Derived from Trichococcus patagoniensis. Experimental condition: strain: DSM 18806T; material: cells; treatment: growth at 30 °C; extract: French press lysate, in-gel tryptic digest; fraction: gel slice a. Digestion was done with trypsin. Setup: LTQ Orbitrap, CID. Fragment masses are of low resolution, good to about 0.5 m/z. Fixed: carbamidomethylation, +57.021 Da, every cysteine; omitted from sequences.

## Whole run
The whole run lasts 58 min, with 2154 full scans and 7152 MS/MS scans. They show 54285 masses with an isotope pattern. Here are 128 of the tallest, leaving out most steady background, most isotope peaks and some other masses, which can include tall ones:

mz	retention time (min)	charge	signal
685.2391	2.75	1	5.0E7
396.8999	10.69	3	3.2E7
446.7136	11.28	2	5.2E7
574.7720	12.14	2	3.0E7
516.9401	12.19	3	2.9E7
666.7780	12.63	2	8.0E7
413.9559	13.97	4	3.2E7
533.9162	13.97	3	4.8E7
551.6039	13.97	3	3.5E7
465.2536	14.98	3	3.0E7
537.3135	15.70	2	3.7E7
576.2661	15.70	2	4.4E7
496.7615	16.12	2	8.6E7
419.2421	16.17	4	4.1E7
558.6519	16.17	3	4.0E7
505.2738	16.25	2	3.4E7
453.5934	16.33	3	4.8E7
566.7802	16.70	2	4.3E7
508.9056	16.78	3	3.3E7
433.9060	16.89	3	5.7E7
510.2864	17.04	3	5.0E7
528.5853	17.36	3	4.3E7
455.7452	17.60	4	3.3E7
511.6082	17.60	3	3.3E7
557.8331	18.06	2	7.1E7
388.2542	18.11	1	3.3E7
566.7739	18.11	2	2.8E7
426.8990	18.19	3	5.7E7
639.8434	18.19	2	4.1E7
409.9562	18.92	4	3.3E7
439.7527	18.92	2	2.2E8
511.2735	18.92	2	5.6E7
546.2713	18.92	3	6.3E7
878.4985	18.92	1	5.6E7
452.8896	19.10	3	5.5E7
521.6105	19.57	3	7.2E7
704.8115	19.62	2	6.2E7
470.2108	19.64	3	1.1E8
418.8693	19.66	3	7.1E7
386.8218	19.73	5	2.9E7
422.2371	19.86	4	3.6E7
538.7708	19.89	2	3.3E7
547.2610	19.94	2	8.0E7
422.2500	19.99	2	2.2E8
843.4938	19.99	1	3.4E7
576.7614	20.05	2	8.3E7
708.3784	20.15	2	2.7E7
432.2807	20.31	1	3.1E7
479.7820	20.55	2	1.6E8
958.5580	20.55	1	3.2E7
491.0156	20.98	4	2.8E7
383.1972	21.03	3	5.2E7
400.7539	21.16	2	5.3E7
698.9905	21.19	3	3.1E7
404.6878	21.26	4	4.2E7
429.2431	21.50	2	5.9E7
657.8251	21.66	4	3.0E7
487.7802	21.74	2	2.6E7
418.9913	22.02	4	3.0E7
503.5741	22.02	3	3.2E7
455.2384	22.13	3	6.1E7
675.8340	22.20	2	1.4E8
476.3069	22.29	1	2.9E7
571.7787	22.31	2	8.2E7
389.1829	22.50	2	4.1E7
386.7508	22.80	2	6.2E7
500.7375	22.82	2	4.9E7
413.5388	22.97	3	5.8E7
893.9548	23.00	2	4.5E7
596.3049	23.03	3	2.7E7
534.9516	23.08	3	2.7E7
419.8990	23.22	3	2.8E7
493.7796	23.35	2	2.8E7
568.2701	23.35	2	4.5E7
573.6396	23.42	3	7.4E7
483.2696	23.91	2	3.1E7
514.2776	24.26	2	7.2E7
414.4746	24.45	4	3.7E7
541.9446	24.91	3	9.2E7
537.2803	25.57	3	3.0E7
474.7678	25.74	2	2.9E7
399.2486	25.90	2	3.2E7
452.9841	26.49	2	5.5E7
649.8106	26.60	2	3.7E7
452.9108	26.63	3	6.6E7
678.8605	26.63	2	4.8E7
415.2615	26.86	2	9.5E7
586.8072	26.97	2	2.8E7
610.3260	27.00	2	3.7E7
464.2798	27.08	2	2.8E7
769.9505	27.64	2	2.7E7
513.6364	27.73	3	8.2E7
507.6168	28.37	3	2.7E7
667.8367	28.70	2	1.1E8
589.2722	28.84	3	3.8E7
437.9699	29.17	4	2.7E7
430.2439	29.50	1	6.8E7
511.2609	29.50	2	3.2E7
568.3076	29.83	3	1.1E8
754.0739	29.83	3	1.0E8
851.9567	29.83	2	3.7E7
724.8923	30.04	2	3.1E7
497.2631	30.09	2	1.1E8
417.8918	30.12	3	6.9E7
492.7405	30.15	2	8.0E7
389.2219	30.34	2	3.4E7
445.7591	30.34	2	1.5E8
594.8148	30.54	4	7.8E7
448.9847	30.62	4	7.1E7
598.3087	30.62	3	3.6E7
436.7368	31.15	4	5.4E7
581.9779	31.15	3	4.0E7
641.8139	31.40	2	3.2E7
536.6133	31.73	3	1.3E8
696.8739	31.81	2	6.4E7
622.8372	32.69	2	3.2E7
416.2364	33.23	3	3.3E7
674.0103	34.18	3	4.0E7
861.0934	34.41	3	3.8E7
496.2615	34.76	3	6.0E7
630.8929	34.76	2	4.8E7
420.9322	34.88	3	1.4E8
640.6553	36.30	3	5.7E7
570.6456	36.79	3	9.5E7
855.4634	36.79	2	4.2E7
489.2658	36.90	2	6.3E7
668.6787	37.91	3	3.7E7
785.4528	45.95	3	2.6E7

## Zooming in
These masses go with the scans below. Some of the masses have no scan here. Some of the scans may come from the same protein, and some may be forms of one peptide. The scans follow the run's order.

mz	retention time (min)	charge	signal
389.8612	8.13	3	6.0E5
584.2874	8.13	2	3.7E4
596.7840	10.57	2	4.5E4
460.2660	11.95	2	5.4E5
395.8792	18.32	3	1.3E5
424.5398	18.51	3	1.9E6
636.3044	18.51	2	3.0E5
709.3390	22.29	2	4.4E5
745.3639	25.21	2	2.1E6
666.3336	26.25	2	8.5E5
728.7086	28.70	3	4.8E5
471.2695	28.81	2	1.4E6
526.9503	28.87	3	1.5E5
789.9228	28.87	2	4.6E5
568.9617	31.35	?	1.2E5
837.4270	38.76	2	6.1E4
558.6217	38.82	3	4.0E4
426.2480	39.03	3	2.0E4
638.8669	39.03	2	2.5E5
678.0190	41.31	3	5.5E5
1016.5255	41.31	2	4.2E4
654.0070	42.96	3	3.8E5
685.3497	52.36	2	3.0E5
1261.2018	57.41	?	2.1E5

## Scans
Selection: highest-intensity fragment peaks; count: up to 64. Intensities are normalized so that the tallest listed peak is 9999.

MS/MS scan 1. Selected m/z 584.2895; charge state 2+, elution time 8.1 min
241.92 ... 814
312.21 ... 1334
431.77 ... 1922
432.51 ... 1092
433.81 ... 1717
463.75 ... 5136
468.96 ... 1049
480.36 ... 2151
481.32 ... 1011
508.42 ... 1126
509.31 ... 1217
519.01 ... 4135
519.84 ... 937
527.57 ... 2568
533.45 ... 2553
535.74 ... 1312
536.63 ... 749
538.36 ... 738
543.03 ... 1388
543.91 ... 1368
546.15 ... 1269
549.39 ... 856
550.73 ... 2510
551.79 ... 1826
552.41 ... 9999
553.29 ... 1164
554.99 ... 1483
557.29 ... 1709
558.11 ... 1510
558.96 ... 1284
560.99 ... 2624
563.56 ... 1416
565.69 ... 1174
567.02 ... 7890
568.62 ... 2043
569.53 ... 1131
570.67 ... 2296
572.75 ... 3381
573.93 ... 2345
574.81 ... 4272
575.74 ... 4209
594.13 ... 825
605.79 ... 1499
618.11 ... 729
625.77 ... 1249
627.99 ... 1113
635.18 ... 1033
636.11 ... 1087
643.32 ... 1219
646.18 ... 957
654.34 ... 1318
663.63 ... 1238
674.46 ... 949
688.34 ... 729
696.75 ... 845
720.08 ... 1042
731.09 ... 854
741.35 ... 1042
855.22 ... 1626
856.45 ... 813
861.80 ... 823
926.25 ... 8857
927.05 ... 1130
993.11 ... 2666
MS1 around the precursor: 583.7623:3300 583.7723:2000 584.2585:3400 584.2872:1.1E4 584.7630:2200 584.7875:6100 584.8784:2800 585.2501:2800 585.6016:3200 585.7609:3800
Peak labels: 312.21 y2; 594.13 y5; 741.35 y6; 855.22 y7; 926.25 y8; 463.75 y8++; 241.92 b2; 688.34 b6; 574.81 precursor-H2O++; 927.05 y8 13C
Rank 1: IQANM(ox)NPAHR
Probability: 0.99

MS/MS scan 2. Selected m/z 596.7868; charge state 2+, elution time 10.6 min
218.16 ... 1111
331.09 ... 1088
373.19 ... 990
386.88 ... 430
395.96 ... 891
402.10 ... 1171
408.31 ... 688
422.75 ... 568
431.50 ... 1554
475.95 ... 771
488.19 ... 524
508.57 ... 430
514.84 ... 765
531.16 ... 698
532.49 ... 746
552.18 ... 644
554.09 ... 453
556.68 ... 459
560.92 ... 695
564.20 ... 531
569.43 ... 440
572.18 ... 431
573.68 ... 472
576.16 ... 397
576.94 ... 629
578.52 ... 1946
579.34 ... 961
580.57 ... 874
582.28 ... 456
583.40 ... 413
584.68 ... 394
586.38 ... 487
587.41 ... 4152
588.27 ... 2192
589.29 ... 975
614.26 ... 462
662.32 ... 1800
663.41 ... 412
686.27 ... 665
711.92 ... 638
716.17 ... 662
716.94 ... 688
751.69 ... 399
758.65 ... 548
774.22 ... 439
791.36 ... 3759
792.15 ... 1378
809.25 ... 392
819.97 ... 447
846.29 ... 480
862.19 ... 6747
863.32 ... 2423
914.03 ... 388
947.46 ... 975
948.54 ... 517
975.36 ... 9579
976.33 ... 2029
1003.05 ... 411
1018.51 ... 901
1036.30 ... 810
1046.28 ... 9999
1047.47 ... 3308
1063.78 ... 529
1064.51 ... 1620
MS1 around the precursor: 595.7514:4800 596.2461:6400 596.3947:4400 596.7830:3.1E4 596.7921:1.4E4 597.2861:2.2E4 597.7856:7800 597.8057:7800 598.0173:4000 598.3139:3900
Peak labels: 218.16 y2; 331.09 y3; 402.10 y4; 531.16 y5; 1036.30 y9; 373.19 b3; 662.32 b5; 791.36 b6; 862.19 b7; 431.50 b7++; 975.36 b8; 1046.28 b9; 774.22 b6-NH3; 1018.51 y9-H2O or a9; 587.41 precursor-H2O++; 663.41 b5 13C; 863.32 b7 13C; 976.33 b8 13C; 1047.47 b9 13C
Rank 1: RSECEEALAK
Probability: 0.99

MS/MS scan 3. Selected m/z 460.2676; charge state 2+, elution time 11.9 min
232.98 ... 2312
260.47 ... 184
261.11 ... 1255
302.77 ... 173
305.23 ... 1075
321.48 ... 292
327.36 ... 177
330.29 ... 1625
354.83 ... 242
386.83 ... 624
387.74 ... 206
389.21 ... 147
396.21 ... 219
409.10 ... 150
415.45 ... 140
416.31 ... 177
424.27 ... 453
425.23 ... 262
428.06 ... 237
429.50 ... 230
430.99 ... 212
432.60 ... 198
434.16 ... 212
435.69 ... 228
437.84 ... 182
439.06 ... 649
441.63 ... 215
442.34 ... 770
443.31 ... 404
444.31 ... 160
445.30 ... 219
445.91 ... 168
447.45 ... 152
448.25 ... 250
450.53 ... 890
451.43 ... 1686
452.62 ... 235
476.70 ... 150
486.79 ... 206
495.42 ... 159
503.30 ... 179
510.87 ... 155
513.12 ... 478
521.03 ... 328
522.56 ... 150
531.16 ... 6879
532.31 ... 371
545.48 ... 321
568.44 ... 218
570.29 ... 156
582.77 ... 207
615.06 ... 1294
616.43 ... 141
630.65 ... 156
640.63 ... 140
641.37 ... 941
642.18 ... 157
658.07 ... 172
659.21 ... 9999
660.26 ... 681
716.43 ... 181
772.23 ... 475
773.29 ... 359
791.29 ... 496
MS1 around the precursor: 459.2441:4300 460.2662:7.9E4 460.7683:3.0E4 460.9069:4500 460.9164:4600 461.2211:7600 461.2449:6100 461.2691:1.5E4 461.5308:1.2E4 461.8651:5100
Peak labels: 305.23 y3; 434.16 y4; 531.16 y5; 659.21 y6; 330.29 y6++; 772.23 y7; 261.11 b2; 615.06 b5; 513.12 y5-H2O; 641.37 y6-H2O; 232.98 a2; 451.43 precursor-H2O++; 532.31 y5 13C; 660.26 y6 13C
Rank 1: FIKPETGK
Probability: 0.99

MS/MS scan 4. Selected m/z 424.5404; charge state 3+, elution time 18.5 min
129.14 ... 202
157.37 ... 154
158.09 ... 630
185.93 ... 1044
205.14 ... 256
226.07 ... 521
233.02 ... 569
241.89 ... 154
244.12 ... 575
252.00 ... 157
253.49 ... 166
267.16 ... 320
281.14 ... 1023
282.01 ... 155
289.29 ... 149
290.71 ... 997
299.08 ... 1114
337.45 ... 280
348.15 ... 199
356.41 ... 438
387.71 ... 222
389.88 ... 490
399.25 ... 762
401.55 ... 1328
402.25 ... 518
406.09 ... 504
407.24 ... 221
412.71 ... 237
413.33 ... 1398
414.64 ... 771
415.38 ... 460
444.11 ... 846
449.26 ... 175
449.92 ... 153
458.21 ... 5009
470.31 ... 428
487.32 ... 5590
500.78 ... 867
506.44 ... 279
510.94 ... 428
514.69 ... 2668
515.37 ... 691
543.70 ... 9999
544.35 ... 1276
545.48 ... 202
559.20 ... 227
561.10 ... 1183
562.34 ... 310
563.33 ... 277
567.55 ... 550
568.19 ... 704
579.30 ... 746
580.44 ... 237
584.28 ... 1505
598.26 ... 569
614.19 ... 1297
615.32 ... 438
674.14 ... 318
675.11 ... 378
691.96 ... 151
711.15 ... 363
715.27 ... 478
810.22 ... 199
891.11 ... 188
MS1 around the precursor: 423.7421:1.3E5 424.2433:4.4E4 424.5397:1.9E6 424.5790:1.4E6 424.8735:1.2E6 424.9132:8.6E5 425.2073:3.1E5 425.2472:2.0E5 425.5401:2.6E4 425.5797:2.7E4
Peak labels: 290.71 y5++; 487.32 y8++; 543.70 y9++; 579.30 y10++; 185.93 b2; 299.08 b3; 399.25 y4-H2O; 281.14 b3-H2O; 444.11 b4-H2O; 559.20 b5-H2O
Rank 1: NALYDDYKGGR
Probability: 0.99

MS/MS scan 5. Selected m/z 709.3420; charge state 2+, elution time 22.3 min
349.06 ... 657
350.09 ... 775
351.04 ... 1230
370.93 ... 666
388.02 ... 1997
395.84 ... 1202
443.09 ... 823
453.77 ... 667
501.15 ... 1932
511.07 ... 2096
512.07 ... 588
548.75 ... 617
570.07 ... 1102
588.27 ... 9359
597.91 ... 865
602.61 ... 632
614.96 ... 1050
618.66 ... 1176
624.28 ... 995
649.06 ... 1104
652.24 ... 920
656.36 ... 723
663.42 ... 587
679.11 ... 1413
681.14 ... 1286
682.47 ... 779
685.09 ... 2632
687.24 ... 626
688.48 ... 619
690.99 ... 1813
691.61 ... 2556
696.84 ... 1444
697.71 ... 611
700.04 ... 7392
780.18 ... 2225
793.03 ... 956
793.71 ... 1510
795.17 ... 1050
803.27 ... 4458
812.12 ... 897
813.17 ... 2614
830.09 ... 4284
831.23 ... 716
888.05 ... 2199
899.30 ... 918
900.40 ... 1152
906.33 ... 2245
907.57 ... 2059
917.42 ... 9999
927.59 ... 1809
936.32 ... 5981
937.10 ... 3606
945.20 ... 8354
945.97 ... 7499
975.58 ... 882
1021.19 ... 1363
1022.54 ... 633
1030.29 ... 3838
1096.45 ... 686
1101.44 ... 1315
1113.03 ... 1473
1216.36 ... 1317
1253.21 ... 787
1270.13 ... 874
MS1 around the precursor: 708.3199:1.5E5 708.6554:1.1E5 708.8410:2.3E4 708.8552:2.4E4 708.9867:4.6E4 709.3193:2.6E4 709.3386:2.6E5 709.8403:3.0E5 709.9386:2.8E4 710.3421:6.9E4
Peak labels: 588.27 y5; 803.27 y7; 917.42 y8; 1030.29 y9; 1101.44 y10; 1216.36 y11; 652.24 y12++; 388.02 b4; 501.15 b5; 614.96 b6; 830.09 b8; 370.93 b4-NH3; 685.09 b7-NH3; 812.12 b8-H2O; 813.17 b8-NH3; 1096.45 b10-NH3; 899.30 y8-H2O or a9; 700.04 precursor-H2O++; 831.23 b8 13C
Rank 1: NSDAINSQPWGTK
Probability: 0.99

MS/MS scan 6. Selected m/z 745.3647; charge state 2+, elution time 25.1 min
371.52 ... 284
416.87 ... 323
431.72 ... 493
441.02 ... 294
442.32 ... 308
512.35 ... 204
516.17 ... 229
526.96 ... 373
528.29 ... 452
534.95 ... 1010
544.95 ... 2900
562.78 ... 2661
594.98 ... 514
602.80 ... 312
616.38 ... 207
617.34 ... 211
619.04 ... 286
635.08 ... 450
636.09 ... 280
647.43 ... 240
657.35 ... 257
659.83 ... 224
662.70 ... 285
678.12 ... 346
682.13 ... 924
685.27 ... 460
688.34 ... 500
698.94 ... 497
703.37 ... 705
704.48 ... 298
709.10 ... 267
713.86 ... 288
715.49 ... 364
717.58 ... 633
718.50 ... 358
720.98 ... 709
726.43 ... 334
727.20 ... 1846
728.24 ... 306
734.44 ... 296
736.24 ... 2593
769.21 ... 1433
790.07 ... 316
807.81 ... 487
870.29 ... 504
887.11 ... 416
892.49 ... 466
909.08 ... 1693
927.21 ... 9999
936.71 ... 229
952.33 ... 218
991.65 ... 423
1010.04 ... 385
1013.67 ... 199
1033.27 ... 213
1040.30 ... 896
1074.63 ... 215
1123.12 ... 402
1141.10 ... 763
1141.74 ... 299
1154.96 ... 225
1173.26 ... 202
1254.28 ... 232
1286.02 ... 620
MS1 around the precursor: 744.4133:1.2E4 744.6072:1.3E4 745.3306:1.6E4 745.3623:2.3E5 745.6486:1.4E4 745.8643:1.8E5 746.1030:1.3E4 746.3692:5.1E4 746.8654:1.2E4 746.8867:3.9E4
Peak labels: 594.98 y5; 682.13 y6; 769.21 y7; 870.29 y8; 927.21 y9; 1040.30 y10; 1173.26 b11; 909.08 y9-H2O; 544.95 b5-H2O; 790.07 b8-H2O; 534.95 a5; 736.24 precursor-H2O++
Rank 1: GYQTIGTSSDYLGK
Probability: 0.99

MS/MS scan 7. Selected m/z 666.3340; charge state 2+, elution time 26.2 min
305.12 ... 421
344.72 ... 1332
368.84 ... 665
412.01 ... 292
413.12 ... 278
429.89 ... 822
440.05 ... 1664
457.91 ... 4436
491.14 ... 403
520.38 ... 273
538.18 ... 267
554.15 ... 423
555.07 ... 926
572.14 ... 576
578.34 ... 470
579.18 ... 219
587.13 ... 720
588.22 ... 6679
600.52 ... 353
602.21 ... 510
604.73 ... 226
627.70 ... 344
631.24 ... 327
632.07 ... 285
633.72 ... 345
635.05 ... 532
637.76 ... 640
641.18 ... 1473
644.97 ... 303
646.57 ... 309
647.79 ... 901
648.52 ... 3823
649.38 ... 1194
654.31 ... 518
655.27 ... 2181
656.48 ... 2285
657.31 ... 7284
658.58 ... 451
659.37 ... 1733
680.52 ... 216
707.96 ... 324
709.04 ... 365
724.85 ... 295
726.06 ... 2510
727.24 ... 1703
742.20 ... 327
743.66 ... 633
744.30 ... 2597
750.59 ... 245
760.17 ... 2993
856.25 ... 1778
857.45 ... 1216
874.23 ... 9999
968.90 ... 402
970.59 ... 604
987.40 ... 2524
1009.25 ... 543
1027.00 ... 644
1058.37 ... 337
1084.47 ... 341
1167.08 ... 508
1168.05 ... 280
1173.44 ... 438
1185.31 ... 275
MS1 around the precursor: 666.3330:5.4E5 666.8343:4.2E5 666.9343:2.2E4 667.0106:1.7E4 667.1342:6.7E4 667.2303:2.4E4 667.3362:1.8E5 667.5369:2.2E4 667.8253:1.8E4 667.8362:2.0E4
Peak labels: 305.12 y3; 491.14 y4; 588.22 y5; 659.37 y6; 760.17 y7; 874.23 y8; 987.40 y9; 1058.37 y10; 1173.44 y11; 587.13 y11++; 637.76 y12++; 344.72 b4; 457.91 b5; 572.14 b6; 744.30 b8; 1084.47 b11; 1185.31 b12; 641.18 y6-H2O; 742.20 y7-H2O; 856.25 y8-H2O; 440.05 b5-H2O; 554.15 b6-H2O; 555.07 b6-NH3; 655.27 b7-H2O; 726.06 b8-H2O; 1009.25 b10-H2O; 429.89 a5; 657.31 precursor-H2O++; 857.45 y8-H2O 13C
Rank 1: GTDAINTAPWGTK
Probability: 0.99

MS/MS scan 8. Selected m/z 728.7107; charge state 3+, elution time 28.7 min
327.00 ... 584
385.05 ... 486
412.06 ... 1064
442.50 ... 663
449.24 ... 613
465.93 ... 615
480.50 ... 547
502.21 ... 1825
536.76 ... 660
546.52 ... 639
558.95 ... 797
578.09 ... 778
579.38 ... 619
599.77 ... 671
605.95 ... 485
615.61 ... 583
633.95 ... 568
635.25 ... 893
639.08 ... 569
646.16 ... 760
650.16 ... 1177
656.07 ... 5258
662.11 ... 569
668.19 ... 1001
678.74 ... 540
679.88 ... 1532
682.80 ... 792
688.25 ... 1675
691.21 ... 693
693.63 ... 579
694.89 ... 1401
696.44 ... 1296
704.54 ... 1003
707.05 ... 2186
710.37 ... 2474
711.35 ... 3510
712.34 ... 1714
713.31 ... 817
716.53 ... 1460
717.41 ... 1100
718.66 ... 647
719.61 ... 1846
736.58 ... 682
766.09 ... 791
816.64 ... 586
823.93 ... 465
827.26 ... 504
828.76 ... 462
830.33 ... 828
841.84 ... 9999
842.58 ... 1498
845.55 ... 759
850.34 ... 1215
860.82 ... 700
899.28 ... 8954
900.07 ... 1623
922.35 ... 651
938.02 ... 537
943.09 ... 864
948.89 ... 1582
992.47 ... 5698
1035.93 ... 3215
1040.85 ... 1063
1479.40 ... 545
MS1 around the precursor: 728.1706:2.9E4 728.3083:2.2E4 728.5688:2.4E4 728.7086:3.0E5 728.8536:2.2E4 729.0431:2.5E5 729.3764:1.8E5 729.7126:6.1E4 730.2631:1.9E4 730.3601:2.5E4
Peak labels: 558.95 y9++; 679.88 y11++; 736.58 y12++; 841.84 y14++; 899.28 y15++; 948.89 y16++; 992.47 y17++; 662.11 y17+++; 1035.93 y18++; 691.21 y18+++; 502.21 b5; 696.44 b13++ or b7-NH3
Rank 1: LSSVDPNLQNIPIRM(ox)EEGR
Probability: 0.99

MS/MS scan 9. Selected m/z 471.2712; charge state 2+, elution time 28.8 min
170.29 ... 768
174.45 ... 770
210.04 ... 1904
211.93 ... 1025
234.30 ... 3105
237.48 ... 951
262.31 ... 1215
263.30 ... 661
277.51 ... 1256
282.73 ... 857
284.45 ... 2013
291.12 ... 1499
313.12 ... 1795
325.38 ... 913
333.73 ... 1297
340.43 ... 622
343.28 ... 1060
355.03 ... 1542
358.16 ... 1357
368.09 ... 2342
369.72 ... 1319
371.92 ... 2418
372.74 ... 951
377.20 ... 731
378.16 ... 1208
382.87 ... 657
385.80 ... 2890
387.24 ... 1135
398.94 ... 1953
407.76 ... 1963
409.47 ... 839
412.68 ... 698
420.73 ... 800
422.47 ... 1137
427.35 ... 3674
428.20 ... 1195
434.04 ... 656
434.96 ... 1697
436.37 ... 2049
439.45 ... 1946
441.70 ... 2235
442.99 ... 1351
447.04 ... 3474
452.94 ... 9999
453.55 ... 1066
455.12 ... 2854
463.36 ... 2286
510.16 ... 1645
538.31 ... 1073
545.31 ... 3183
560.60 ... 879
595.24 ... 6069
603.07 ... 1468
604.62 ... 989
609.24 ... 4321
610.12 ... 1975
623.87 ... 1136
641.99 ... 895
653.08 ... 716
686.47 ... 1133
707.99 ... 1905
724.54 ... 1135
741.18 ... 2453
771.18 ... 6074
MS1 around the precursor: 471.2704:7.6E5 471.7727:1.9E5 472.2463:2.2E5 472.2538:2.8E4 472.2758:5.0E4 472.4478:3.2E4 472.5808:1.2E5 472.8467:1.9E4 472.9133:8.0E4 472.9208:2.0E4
Peak labels: no ion series assigned
Rank 1: no reliable match

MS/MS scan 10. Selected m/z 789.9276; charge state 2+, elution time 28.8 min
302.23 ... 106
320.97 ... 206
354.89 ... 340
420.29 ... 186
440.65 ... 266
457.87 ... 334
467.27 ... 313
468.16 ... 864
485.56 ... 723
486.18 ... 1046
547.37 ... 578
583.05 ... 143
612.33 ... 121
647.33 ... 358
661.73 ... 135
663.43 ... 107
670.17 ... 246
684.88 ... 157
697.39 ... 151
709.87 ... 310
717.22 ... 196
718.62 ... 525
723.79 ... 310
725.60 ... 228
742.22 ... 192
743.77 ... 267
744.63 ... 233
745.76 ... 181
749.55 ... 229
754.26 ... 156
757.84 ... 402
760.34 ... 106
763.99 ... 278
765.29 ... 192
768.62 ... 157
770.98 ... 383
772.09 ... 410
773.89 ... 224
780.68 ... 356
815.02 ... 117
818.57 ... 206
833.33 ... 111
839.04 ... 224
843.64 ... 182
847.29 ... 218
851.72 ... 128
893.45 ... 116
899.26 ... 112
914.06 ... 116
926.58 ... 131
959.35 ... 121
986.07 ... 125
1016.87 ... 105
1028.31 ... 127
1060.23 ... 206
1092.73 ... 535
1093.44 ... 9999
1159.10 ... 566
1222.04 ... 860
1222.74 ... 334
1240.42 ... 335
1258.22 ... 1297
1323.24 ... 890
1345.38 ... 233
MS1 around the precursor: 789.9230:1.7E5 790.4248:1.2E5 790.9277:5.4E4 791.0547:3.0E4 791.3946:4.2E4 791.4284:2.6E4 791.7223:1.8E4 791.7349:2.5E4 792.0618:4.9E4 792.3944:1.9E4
Peak labels: 320.97 y3; 647.33 y6; 1093.44 y10; 547.37 y10++; 1323.24 y12; 486.18 b5; 670.17 b7; 468.16 b5-H2O; 1240.42 b12-H2O
Rank 1: AALTEPSYVQVVSSK
Probability: 0.99

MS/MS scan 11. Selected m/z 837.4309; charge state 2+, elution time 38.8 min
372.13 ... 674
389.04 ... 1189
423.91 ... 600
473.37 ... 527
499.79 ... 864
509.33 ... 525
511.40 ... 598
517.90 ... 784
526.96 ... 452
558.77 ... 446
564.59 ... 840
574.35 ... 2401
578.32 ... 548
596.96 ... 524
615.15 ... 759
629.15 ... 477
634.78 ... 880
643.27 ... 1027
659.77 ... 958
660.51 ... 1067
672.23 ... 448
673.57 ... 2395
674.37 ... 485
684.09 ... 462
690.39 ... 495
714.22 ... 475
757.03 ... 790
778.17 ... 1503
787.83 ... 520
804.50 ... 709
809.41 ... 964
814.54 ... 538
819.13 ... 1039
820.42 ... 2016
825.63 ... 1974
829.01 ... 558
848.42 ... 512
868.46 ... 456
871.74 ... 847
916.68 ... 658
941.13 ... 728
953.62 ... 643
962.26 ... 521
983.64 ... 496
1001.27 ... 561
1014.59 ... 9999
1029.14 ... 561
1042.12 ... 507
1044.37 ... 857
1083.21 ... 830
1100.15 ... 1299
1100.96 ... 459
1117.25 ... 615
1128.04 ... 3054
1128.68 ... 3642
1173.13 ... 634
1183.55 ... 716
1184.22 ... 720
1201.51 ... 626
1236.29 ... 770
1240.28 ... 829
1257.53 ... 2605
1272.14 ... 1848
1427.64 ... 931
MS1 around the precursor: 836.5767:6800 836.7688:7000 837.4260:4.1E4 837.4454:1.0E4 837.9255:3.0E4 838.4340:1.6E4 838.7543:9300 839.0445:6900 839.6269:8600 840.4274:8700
Peak labels: 473.37 y4; 574.35 y5; 673.57 y6; 1014.59 y9; 1128.68 y10; 1257.53 y11; 1427.64 y13; 660.51 b6; 1201.51 b11; 643.27 b6-NH3; 868.46 b8-H2O; 1183.55 b11-H2O; 674.37 y6 13C
Rank 1: VFGIENPEDVTANLR
Probability: 0.99

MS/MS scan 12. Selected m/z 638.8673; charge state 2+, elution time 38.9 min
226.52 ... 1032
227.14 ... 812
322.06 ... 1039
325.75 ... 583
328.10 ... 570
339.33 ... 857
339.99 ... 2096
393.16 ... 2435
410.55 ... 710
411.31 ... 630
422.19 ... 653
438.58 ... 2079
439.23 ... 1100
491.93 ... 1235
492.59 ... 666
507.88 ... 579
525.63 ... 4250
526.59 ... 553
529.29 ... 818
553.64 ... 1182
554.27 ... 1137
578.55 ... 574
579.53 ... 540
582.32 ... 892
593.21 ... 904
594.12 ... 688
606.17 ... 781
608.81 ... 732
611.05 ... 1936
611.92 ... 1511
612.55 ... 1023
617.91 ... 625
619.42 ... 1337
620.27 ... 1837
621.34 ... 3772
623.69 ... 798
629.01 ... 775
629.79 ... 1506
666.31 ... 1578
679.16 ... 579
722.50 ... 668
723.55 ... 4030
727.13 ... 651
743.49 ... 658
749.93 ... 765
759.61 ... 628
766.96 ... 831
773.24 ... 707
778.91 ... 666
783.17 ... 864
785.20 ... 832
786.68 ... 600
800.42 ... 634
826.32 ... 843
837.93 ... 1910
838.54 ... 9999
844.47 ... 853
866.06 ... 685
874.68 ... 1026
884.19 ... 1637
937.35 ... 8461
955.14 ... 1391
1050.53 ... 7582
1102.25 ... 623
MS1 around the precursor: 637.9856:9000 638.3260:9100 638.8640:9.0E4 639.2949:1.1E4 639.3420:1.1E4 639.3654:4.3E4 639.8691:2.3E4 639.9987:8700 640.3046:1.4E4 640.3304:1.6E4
Peak labels: 393.16 y3; 666.31 y6; 723.55 y7; 838.54 y8; 937.35 y9; 1050.53 y10; 525.63 y10++; 582.32 y11++; 227.14 b2; 339.99 b3; 439.23 b4; 554.27 b5; 785.20 b8; 593.21 b6-H2O; 322.06 y2 or b3-H2O; 629.79 precursor-H2O++
Rank 1: LLLVDGSSVAFR
Probability: 0.99

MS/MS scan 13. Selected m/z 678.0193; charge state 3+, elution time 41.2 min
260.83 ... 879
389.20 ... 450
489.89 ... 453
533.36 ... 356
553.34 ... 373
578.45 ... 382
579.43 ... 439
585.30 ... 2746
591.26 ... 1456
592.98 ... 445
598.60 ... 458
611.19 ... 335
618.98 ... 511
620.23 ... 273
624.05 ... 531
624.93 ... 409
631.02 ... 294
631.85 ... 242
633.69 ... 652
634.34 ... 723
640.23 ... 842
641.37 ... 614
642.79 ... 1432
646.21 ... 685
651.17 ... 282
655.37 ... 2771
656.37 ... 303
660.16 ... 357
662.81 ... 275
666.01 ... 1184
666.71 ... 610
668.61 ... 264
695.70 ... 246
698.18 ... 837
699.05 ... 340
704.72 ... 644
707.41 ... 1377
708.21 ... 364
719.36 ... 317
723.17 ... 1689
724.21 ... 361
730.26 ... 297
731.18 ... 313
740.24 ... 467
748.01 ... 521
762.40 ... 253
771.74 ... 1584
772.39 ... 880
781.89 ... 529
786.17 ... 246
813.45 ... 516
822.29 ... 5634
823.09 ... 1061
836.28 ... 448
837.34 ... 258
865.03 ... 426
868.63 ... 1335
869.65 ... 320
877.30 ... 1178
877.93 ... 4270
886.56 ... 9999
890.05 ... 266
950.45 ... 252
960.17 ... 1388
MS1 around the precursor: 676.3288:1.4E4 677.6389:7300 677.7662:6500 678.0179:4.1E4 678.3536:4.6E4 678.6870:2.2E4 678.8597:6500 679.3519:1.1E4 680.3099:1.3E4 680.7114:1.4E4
Peak labels: 553.34 y5; 723.17 y7; 642.79 y12++; 707.41 y13++; 771.74 y14++; 822.29 y15++; 886.56 y16++; 960.17 y17++; 655.37 b11++; 585.30 y11-H2O++ or y16-H2O+++; 591.26 a5 or y16+++; 877.93 y16-H2O++ or y16-NH3++; 724.21 y7 13C
Rank 1: IFQTEEPTHLLVAFDSGK
Probability: 0.99

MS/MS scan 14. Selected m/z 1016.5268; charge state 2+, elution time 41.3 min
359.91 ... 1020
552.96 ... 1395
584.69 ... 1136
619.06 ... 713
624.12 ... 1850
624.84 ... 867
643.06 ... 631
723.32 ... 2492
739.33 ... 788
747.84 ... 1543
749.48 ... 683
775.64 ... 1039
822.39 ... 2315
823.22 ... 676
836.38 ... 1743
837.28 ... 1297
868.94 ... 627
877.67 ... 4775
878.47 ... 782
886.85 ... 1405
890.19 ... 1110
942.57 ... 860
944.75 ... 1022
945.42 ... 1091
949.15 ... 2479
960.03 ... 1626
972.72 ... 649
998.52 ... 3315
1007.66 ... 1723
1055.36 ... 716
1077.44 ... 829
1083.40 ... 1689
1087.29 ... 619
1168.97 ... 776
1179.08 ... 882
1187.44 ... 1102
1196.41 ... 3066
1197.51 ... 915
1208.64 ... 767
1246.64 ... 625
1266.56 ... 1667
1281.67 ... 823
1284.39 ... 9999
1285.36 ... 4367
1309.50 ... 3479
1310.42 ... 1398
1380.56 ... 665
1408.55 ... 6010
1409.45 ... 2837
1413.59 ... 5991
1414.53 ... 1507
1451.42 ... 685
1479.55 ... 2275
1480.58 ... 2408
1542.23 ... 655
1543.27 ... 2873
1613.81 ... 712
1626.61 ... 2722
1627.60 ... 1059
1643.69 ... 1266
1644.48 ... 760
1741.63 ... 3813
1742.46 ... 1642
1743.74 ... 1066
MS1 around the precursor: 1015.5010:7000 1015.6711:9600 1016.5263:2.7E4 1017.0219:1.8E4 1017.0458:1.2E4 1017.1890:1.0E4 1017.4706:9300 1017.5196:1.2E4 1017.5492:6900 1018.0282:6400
Same neutral mass as scan 13, in a different charge state and at about the same time. The peaks in common include scan 13's y5, y7, y12++, y15++ and y17++.
Peak labels: 552.96 y5; 624.12 y6; 723.32 y7; 836.38 y8; 949.15 y9; 1187.44 y11; 1284.39 y12; 643.06 y12++; 1413.59 y13; 1643.69 y15; 822.39 y15++; 960.03 y17++; 619.06 b5; 1083.40 b9; 1196.41 b10; 1309.50 b11; 1408.55 b12; 1479.55 b13; 1626.61 b14; 1741.63 b15; 1266.56 y12-H2O; 1055.36 a9; 1380.56 a12; 1007.66 precursor-H2O++; 1197.51 b10 13C; 1285.36 y12 13C; 1310.42 b11 13C; 1409.45 b12 13C; 1414.53 y13 13C; 1480.58 b13 13C; 1627.60 b14 13C; 1742.46 b15 13C
Rank 1: IFQTEEPTHLLVAFDSGK
Probability: 0.99

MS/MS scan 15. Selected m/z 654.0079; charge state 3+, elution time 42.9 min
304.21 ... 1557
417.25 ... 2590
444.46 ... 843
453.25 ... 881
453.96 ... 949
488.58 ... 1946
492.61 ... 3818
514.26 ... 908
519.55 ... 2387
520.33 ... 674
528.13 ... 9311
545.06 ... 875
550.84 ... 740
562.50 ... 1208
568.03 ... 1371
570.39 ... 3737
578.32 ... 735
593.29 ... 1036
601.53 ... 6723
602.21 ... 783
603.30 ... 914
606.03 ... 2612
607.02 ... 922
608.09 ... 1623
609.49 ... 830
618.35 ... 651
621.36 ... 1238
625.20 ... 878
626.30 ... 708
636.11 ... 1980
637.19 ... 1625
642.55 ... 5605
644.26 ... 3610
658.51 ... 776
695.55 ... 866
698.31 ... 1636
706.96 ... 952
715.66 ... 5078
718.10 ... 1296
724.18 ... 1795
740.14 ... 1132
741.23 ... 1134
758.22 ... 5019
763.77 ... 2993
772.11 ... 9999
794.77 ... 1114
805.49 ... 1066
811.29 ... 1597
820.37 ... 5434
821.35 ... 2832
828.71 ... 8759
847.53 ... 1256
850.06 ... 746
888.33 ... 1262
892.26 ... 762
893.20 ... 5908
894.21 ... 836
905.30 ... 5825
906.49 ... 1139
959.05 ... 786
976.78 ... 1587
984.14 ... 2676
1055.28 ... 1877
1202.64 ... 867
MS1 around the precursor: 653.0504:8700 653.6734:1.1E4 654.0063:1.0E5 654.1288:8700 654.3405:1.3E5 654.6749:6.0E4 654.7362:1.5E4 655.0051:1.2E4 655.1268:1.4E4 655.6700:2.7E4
Peak labels: 304.21 y2; 417.25 y3; 644.26 y5; 758.22 y6; 905.30 y7; 453.25 y7++; 488.58 y8++; 570.39 y9++; 492.61 b9++; 1055.28 b10; 528.13 b10++; 1202.64 b11; 601.53 b11++; 658.51 b12++; 715.66 b13++; 772.11 b14++; 828.71 b15++; 893.20 b16++; 741.23 y6-NH3; 888.33 y7-NH3; 706.96 b13-H2O++; 906.49 y7 13C
Rank 1: NGLHTNALYAFNNILER
Probability: 0.99

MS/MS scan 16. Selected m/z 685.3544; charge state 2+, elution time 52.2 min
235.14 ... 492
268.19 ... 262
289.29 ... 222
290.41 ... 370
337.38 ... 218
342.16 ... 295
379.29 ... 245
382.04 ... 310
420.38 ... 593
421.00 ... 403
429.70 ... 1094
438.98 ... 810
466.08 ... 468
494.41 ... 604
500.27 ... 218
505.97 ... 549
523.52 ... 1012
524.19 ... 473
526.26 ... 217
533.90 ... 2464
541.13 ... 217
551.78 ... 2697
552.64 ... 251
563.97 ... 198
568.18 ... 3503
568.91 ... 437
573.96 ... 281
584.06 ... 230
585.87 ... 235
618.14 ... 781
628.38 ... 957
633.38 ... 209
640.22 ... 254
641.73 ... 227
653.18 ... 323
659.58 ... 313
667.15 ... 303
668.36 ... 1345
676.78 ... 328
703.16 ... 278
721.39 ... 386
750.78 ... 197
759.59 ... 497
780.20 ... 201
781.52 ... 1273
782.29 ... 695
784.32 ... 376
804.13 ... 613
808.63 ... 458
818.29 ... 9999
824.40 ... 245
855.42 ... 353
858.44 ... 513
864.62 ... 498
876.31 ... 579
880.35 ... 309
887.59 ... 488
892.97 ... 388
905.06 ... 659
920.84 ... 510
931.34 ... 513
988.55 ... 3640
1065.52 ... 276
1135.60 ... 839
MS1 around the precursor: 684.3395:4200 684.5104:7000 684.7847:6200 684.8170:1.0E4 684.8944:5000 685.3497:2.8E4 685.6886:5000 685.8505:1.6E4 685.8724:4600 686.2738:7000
Peak labels: 379.29 y3; 721.39 y6; 818.29 y7; 931.34 y8; 988.55 y9; 1135.60 y10; 568.18 y10++; 235.14 b2; 382.04 b3; 438.98 b4; 876.31 b8; 703.16 y6-H2O; 421.00 b4-H2O; 858.44 b8-H2O; 524.19 a5
Rank 1: SFFGLPNLDGFR
Probability: 0.99

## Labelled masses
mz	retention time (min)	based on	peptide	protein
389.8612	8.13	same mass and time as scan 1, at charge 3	IQANM(ox)NPAHR	prfC
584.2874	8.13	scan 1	IQANM(ox)NPAHR	prfC
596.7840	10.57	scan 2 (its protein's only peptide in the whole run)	RSECEEALAK	galK (rests on one peptide)
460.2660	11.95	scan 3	FIKPETGK	polA
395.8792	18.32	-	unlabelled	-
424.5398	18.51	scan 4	NALYDDYKGGR	polA
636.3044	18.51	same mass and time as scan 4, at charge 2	NALYDDYKGGR	polA
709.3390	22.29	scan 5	NSDAINSQPWGTK	N-acetylmuramoyl-L-alanine amidase (A0A2T5IQF5)
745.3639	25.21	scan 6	GYQTIGTSSDYLGK	N-acetylmuramoyl-L-alanine amidase (A0A2T5IQF5)
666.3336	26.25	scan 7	GTDAINTAPWGTK	N-acetylmuramoyl-L-alanine amidase (A0A2T5IQF5)
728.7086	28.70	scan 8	LSSVDPNLQNIPIRM(ox)EEGR	polA
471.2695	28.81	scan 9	unlabelled	-
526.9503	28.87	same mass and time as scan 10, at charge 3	AALTEPSYVQVVSSK	N-acetylmuramoyl-L-alanine amidase (A0A2T5IQF5)
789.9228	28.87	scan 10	AALTEPSYVQVVSSK	N-acetylmuramoyl-L-alanine amidase (A0A2T5IQF5)
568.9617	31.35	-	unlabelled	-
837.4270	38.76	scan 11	VFGIENPEDVTANLR	polA
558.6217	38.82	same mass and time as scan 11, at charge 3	VFGIENPEDVTANLR	polA
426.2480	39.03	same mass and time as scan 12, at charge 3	LLLVDGSSVAFR	polA
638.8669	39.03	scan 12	LLLVDGSSVAFR	polA
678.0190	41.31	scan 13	IFQTEEPTHLLVAFDSGK	polA
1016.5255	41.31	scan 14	IFQTEEPTHLLVAFDSGK	polA
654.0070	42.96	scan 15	NGLHTNALYAFNNILER	polA
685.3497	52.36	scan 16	SFFGLPNLDGFR	polA
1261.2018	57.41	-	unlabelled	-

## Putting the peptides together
- Scans 3, 4, 8, 11, 12, 13, 14, 15 and 16: 8 peptides of DNA polymerase I (polA, A0A2T5IQV1). These scans cover residues 8-31, 34-68, 73-83, 600-607, 622-640 and 695-709 of its 883 residues.
- Scans 5, 6, 7 and 10: 4 peptides of N-acetylmuramoyl-L-alanine amidase (C8U37_102149, A0A2T5IQF5). These scans cover residues 150-162, 316-328, 412-425 and 457-471 of its 821 residues.